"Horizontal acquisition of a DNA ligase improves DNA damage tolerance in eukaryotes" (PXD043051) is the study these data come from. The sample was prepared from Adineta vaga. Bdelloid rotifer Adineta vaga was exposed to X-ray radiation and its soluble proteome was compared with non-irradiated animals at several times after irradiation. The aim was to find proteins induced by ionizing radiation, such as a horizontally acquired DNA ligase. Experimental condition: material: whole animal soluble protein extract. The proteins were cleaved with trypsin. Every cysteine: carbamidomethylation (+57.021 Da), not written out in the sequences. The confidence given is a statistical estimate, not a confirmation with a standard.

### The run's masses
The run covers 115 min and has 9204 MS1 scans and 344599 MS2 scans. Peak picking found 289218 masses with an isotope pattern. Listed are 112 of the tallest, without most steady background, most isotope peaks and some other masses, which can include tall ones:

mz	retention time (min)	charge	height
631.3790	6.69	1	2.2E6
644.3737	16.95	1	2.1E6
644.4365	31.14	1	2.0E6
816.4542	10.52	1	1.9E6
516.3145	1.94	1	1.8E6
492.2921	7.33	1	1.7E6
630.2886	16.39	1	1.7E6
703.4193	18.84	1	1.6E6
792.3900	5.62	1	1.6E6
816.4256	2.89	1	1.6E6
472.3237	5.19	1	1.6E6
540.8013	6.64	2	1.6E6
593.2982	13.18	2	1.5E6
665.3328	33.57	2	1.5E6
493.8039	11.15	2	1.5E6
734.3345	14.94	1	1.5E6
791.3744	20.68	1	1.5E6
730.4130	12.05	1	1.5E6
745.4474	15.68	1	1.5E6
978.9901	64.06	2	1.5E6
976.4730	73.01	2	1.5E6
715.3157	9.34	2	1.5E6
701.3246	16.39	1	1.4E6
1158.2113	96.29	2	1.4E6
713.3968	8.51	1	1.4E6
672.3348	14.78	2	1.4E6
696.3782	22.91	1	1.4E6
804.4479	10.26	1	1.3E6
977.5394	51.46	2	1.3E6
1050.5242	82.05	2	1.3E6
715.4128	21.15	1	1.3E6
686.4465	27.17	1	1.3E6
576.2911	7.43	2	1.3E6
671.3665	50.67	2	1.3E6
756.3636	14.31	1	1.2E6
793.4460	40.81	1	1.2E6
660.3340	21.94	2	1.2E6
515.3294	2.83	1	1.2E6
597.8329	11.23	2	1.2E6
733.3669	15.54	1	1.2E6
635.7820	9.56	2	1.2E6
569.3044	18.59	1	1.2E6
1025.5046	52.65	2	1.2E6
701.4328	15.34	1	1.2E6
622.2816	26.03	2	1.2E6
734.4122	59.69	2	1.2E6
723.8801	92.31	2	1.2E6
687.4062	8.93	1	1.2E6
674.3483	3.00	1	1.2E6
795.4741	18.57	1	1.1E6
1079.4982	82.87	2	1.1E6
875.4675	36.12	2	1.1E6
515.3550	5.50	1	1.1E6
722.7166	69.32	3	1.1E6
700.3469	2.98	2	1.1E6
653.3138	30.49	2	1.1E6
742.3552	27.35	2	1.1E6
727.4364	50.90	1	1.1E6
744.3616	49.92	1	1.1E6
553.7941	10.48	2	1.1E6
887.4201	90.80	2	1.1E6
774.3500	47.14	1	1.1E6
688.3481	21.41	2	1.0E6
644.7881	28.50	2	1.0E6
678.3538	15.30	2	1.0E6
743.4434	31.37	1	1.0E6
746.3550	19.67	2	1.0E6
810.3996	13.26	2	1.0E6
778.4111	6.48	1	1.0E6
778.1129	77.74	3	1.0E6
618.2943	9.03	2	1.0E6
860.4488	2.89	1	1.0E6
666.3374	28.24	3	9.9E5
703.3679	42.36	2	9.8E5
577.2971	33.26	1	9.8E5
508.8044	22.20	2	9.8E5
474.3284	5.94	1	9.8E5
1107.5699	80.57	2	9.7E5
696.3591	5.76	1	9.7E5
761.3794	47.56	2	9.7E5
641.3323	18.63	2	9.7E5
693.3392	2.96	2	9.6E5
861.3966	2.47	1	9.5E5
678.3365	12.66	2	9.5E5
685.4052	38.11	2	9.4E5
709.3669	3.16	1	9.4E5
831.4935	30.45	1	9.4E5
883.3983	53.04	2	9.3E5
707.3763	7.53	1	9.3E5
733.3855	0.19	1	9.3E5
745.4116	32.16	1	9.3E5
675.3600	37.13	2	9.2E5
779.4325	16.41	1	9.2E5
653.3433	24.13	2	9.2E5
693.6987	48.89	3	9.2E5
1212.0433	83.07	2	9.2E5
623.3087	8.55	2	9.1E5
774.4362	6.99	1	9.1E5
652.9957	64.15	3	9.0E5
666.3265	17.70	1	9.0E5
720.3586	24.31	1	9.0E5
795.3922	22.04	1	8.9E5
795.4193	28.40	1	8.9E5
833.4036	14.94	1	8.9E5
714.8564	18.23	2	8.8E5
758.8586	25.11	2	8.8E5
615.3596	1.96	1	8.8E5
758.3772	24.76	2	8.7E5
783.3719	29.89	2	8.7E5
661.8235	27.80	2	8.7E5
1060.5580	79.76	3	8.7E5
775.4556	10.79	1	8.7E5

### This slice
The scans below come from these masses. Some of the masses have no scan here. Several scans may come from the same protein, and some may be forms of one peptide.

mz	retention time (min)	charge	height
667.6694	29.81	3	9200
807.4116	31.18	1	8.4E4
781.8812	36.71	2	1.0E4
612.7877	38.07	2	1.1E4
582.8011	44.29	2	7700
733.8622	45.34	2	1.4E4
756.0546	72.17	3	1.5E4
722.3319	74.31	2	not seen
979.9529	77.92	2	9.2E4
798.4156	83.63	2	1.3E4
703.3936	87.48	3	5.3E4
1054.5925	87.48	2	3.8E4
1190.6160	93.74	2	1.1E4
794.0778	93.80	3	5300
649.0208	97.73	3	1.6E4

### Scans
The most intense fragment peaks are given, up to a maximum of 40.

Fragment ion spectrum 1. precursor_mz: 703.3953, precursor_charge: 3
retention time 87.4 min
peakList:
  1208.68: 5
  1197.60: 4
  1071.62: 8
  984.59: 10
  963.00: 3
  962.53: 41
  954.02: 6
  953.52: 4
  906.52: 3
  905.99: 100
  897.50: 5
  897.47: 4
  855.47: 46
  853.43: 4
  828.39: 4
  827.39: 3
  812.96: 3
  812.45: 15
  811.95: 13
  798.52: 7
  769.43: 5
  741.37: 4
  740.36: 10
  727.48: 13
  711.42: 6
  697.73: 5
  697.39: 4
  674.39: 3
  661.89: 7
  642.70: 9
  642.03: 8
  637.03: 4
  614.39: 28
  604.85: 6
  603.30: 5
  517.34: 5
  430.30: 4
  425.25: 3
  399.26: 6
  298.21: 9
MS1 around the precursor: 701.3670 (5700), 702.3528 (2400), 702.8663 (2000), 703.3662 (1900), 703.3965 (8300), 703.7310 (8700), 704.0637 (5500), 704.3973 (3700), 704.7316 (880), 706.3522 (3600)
Ion assignments:
mz,ion
430.30,y4
517.34,y5
614.39,y6
727.48,y7
798.52,y8
984.59,y9
1071.62,y10
1208.68,y11
604.85,y11++
811.95,y15++
855.47,y16++
905.99,y17++
962.53,y18++
642.03,y18+++
298.21,b3
399.26,b4
897.47,y17-NH3++
953.52,y18-H2O++
954.02,y18-NH3++
697.39,parent-H2O+++
697.73,parent-NH3+++
812.45,y15++ 13C
Possible sequences:
1. ALITSSDVLHSWALPSLGLK (99%)

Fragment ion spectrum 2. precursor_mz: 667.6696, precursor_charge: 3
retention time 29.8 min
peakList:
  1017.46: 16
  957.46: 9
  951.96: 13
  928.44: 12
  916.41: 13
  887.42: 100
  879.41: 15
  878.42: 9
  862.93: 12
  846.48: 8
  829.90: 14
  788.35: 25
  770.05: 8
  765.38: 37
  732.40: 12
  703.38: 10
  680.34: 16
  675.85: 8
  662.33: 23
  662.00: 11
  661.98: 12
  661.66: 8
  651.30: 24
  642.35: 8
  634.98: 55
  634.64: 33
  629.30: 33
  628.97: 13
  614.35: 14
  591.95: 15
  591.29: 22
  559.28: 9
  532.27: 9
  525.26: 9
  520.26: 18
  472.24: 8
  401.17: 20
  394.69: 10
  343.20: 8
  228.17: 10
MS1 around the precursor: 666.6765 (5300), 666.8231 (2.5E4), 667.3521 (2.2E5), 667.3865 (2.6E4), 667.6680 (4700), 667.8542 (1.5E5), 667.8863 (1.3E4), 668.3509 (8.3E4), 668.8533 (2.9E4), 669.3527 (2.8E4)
Ion assignments: no assignments
Possible sequences: unknown

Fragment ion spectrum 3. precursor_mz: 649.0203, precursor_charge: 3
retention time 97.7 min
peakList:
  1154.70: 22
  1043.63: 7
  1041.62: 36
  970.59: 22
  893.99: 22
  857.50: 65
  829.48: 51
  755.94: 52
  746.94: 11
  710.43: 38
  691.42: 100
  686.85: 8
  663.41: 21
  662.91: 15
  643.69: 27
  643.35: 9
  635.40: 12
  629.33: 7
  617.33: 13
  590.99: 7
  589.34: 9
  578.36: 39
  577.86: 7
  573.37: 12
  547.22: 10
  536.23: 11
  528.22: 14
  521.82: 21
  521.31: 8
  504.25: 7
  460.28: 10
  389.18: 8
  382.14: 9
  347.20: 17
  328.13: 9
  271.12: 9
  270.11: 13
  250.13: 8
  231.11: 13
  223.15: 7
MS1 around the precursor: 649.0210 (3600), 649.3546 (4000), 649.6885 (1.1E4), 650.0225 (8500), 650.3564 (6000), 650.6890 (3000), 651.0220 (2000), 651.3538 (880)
Ion assignments:
mz,ion
347.20,y3
460.28,y4
573.37,y5
710.43,y6
857.50,y7
970.59,y8
1041.62,y9
521.31,y9++
1154.70,y10
577.86,y10++
662.91,y12++
691.42,y13++
755.94,y14++
829.48,y15++
893.99,y16++
686.85,b13++
746.94,y14-H2O++
270.11,b3-H2O
643.35,parent-NH3+++
Possible sequences:
1. GTEFEGGIIALFHLLATR (99%)

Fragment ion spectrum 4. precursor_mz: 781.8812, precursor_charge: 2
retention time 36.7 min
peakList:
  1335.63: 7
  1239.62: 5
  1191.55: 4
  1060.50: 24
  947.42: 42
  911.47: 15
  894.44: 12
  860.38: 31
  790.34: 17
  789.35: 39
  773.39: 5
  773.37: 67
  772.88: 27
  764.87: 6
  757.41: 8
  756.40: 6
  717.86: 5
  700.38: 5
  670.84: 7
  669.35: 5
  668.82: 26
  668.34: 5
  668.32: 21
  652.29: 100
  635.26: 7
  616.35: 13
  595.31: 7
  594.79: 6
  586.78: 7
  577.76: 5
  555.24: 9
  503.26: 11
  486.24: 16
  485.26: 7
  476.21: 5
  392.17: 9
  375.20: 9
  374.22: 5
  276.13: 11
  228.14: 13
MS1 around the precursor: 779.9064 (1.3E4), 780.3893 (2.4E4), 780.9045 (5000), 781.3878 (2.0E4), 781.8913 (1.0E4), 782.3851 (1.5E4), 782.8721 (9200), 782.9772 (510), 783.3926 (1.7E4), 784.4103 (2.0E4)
Ion assignments:
mz,ion
392.17,y3
555.24,y4
652.29,y5
789.35,y6
860.38,y7
947.42,y8
1060.50,y9
594.79,y10++
1335.63,y11
668.32,y11++
717.86,y12++
228.14,b2
375.20,b3
503.26,b4
616.35,b5
911.47,b8
635.26,y5-NH3
486.24,b4-NH3
756.40,b7-H2O
894.44,b8-NH3
772.88,parent-H2O++
773.37,parent-NH3++
276.13,internal-FQ
Possible sequences:
1. QVFQLSAHPYGCR (99%)

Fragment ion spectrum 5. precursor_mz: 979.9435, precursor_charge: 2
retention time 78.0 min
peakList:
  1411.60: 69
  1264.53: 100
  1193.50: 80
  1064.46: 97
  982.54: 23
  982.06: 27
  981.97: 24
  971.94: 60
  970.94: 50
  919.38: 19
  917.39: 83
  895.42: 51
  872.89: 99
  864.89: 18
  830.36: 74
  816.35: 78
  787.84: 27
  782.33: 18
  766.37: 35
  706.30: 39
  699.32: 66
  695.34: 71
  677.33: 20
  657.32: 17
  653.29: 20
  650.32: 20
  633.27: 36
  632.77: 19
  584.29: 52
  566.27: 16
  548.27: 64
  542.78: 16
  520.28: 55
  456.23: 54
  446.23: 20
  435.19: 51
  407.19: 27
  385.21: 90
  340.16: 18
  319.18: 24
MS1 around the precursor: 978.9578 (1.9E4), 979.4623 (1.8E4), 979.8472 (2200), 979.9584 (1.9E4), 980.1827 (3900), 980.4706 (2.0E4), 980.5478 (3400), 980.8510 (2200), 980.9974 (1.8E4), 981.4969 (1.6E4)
Ion assignments:
mz,ion
319.18,y3
456.23,y4
584.29,y5
699.32,y6
830.36,y7
917.39,y8
1064.46,y9
1193.50,y10
1264.53,y11
632.77,y11++
1411.60,y12
706.30,y12++
787.84,y13++
816.35,y14++
872.89,y15++
385.21,b4
548.27,b5
695.34,b6
766.37,b7
895.42,b8
566.27,y5-H2O
677.33,b6-H2O
520.28,a5
970.94,parent-H2O++
435.19,internal-AEFS
Possible sequences:
1. DVIGYFAEFSMDQHGSR (99%)

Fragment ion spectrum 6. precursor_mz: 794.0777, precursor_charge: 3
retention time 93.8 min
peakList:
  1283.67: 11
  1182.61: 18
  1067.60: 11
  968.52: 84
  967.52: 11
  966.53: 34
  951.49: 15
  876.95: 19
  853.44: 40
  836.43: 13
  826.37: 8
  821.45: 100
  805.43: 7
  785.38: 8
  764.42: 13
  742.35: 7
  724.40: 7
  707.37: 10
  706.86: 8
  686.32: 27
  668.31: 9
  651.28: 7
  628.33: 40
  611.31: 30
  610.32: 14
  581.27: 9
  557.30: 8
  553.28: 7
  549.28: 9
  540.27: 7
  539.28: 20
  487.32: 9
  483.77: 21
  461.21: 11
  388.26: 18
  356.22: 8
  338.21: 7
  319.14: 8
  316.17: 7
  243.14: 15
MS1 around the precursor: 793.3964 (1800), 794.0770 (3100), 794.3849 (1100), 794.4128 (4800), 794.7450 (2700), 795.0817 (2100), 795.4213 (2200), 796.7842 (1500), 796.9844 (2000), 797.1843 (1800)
Ion assignments:
mz,ion
388.26,y3
487.32,y4
764.42,y6
821.45,y7
968.52,y8
1067.60,y9
1182.61,y10
1283.67,y11
876.95,y15++
243.14,b2
356.22,b3
557.30,b5
628.33,b6
853.44,b8
966.53,b9
951.49,y8-NH3
338.21,b3-H2O
539.28,b5-H2O
540.27,b5-NH3
610.32,b6-H2O
707.37,b7-H2O
461.21,internal-LMTD
686.32,internal-PQLMTD
Possible sequences:
1. EILSNAPQLMTDVFGNYVIQK (99%)

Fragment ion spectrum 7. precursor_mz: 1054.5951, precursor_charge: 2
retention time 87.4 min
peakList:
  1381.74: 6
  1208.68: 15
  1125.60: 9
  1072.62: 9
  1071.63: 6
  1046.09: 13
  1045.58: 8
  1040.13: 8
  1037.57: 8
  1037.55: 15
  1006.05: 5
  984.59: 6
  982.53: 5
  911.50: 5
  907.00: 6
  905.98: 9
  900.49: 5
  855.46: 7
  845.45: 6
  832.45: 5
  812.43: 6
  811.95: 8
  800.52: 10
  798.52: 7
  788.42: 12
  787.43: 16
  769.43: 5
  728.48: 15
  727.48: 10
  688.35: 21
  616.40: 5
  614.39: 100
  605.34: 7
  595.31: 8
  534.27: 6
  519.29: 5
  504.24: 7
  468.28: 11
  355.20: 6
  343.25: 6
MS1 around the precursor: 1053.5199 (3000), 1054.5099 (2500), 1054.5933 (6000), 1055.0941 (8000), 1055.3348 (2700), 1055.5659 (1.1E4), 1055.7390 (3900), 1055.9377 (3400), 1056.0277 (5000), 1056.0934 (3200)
Same neutral mass as scan 1, at another charge and at about the same time. The peaks in common include scan 1's y7, y8, y9, y10, y11, y15++, y16++ and y17++.
Ion assignments:
mz,ion
614.39,y6
727.48,y7
798.52,y8
984.59,y9
1071.63,y10
1208.68,y11
811.95,y15++
855.46,y16++
905.98,y17++
688.35,b7
787.43,b8
900.49,b9
1037.57,b10
519.29,b10++
1381.74,b13
468.28,b5-H2O
1045.58,parent-H2O++
1046.09,parent-NH3++
355.20,internal-PSLG
Possible sequences:
1. ALITSSDVLHSWALPSLGLK (99%)

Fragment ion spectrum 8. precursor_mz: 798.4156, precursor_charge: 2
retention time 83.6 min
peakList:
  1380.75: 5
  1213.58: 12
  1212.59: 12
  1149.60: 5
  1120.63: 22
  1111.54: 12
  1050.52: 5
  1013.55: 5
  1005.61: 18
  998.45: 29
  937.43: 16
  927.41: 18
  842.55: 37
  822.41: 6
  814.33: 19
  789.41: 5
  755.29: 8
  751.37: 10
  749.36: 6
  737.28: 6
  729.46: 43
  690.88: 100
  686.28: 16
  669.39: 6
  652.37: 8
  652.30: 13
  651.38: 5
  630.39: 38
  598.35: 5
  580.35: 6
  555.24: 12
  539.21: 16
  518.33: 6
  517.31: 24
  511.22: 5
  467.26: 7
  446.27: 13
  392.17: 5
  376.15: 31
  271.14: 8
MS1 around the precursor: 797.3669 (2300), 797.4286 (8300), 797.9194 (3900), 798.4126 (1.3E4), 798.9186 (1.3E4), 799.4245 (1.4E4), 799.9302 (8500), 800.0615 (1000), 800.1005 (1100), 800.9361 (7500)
Ion assignments:
mz,ion
392.17,y3
555.24,y4
686.28,y5
814.33,y6
927.41,y7
998.45,y8
1111.54,y9
1212.59,y10
271.14,b3
598.35,b6
669.39,b7
467.26,b5-H2O
580.35,b6-H2O
651.38,b7-H2O
652.37,b7-NH3
789.41,parent-H2O++
1213.58,y10 13C
Possible sequences:
1. GNVLTLALQMYGCR (90%)

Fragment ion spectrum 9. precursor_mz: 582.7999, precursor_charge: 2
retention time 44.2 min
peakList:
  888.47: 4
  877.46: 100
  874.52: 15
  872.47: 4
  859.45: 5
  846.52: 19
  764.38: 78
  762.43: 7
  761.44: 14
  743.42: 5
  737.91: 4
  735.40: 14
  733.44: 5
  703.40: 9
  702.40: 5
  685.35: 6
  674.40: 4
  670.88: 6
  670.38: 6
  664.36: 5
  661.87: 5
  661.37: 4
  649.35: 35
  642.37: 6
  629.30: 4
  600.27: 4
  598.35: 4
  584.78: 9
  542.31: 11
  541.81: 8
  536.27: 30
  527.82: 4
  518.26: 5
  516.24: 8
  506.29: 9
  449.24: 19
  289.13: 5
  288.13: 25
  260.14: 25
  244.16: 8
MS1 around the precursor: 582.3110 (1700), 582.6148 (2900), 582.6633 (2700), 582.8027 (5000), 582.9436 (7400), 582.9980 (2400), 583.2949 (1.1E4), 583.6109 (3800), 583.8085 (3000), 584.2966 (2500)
Ion assignments:
mz,ion
449.24,y5
536.27,y6
649.35,y7
764.38,y8
877.46,y9
288.13,b2
516.24,b4
518.26,y6-H2O
859.45,y9-H2O
260.14,a2
Possible sequences:
1. TWIDISGSSAK (99%)

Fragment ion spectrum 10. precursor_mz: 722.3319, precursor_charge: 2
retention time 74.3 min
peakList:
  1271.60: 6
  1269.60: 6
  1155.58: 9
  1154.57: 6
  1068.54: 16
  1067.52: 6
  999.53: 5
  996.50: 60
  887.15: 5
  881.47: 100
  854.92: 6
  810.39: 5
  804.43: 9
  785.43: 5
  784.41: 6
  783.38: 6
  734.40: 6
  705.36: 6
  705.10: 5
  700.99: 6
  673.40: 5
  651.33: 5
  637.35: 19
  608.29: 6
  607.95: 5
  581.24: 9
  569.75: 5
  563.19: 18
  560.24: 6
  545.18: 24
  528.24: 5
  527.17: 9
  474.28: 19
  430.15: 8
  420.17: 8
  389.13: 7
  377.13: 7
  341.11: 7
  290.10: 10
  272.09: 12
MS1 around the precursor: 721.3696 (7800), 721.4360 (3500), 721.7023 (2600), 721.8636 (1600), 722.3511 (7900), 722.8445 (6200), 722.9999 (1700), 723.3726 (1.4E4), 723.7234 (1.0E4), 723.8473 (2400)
Ion assignments:
mz,ion
474.28,y3
637.35,y4
784.41,y5
881.47,y6
996.50,y7
1067.52,y8
1154.57,y9
1269.60,y10
290.10,b3
377.13,b4
563.19,b6
272.09,b3-H2O
430.15,b5-H2O
545.18,b6-H2O
Possible sequences:
1. SSDSADPFYWIR (99%)

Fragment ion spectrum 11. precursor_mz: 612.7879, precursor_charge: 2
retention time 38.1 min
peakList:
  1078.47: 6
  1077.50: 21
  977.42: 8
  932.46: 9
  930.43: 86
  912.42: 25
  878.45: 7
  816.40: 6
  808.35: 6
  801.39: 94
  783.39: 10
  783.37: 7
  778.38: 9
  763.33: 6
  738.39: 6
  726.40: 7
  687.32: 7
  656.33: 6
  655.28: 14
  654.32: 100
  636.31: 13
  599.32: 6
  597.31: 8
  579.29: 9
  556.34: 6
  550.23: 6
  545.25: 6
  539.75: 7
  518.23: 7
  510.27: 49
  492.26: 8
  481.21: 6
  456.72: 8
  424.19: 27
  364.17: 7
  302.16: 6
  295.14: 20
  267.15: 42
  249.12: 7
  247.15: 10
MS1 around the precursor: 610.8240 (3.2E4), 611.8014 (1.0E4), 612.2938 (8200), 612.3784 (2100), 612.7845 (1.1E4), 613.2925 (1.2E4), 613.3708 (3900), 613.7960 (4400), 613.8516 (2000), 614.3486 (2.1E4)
Ion assignments:
mz,ion
510.27,y4
597.31,y5
654.32,y6
801.39,y7
930.43,y8
1077.50,y9
295.14,b2
424.19,b3
1078.47,b9
492.26,y4-H2O
579.29,y5-H2O
636.31,y6-H2O
783.39,y7-H2O
912.42,y8-H2O
456.72,y8-H2O++
267.15,a2
364.17,internal-PEH
481.21,internal-FEFG
Possible sequences:
1. FFEFGSPEHK (99%)

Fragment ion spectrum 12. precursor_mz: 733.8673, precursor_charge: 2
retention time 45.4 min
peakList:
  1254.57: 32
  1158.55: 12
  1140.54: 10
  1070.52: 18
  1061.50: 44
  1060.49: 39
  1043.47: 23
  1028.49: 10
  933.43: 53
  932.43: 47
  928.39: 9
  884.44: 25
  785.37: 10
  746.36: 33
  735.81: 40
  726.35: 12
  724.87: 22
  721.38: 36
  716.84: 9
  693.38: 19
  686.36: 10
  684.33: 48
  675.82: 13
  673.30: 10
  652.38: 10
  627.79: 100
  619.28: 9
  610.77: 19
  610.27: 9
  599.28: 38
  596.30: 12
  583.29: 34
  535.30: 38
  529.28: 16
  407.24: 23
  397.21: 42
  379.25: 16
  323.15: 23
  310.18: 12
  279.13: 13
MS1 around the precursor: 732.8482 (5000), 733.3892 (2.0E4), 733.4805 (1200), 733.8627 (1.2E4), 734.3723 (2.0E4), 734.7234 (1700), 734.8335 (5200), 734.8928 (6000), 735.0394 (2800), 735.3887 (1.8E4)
Ion assignments:
mz,ion
310.18,y2
397.21,y3
583.29,y4
746.36,y5
932.43,y6
1060.49,y7
599.28,y8++
1254.57,y9
627.79,y9++
684.33,y10++
407.24,b4
535.30,b5
721.38,b6
884.44,b7
1070.52,b8
1043.47,y7-NH3
619.28,y9-NH3++
675.82,y10-NH3++
1140.54,b9-NH3
379.25,a4
693.38,a6
724.87,parent-H2O++
323.15,internal-GHQ
933.43,y6 13C
1061.50,y7 13C
Possible sequences:
1. VIGHQWYWSYK (99%)

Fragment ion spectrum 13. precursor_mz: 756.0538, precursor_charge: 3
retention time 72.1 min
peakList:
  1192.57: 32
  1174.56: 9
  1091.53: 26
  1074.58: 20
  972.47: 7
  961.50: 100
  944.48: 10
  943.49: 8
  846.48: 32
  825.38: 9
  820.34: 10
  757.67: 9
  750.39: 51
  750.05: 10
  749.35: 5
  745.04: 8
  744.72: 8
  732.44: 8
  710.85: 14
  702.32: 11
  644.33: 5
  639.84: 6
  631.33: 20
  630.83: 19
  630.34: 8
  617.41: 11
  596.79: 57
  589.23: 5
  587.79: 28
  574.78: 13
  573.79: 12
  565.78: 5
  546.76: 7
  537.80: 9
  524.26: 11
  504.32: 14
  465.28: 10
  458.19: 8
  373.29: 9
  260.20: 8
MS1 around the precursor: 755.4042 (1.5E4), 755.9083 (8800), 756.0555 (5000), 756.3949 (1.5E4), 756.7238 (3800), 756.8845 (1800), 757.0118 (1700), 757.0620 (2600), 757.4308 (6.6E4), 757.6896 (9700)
Ion assignments: no assignments
Possible sequences: none found

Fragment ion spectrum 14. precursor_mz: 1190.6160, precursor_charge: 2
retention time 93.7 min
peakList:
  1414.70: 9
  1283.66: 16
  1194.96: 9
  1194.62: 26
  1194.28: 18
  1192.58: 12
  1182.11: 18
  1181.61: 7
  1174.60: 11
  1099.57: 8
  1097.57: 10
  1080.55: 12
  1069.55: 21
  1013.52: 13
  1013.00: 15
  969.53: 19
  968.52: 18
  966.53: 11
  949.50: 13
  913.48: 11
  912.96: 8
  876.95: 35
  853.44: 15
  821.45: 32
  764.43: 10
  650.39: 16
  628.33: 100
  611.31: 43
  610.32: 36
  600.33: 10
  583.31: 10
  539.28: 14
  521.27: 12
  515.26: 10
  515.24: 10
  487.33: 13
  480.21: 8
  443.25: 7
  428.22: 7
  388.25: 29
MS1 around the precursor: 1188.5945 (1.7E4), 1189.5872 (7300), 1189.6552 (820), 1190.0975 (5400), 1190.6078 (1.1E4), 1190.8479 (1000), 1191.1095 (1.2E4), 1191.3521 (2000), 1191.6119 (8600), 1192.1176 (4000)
The same neutral mass as scan 6, in a different charge state and at about the same time. Recurring here: that scan's b9, y3, y4, y6, y7, y8, y11 and y15++.
Ion assignments:
mz,ion
388.25,y3
487.33,y4
650.39,y5
764.43,y6
821.45,y7
968.52,y8
1283.66,y11
1414.70,y12
876.95,y15++
1013.00,y18++
1069.55,y19++
443.25,b4
628.33,b6
853.44,b8
966.53,b9
1097.57,b10
583.31,y10-NH3++
539.28,b5-H2O
610.32,b6-H2O
611.31,b6-NH3
949.50,b9-NH3
1080.55,b10-NH3
1181.61,parent-H2O++
1182.11,parent-NH3++
969.53,y8 13C
Possible sequences:
1. EILSNAPQLMTDVFGNYVIQK (99%)

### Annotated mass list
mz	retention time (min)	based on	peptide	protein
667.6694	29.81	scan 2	unassigned	-
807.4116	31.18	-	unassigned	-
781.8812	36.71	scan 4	QVFQLSAHPYGCR	PUM-HD domain-containing protein (A0A814JVV5)
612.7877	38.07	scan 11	FFEFGSPEHK	PUM-HD domain-containing protein (A0A814JVV5)
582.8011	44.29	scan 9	TWIDISGSSAK	a variant or close relative of Translocon Sec61/SecY plug domain-containing protein (A0A813ZAA3)
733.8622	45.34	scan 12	VIGHQWYWSYK	COX2
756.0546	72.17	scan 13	unassigned	-
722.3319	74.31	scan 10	SSDSADPFYWIR	Translocon Sec61/SecY plug domain-containing protein (A0A813ZAA3)
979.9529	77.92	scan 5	DVIGYFAEFSMDQHGSR	PUM-HD domain-containing protein (A0A814JVV5)
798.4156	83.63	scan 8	GNVLTLALQMYGCR	PUM-HD domain-containing protein (A0A814JVV5)
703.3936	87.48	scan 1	ALITSSDVLHSWALPSLGLK	COX2
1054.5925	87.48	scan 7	ALITSSDVLHSWALPSLGLK	COX2
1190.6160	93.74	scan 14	EILSNAPQLMTDVFGNYVIQK	PUM-HD domain-containing protein (A0A814JVV5)
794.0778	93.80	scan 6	EILSNAPQLMTDVFGNYVIQK	PUM-HD domain-containing protein (A0A814JVV5)
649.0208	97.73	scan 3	GTEFEGGIIALFHLLATR	Translocon Sec61/SecY plug domain-containing protein (A0A813ZAA3)

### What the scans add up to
- Scans 1, 7 and 12: 2 peptides of Cytochrome c oxidase subunit 2 (COX2, J7KCM5, Adineta vaga). These scans cover residues 100-110 and 148-167 of its 216 residues.
- Scans 3, 9 and 10: 3 peptides of Translocon Sec61/SecY plug domain-containing protein (EDS130_LOCUS9557, A0A813ZAA3, Adineta ricciae) or of its close relatives.
- Scans 4, 5, 6, 8, 11 and 14: 5 peptides of PUM-HD domain-containing protein (EDS130_LOCUS17006, A0A814JVV5, Adineta ricciae). These scans cover residues 644-660, 680-710, 719-732 and 792-804 of its 987 residues.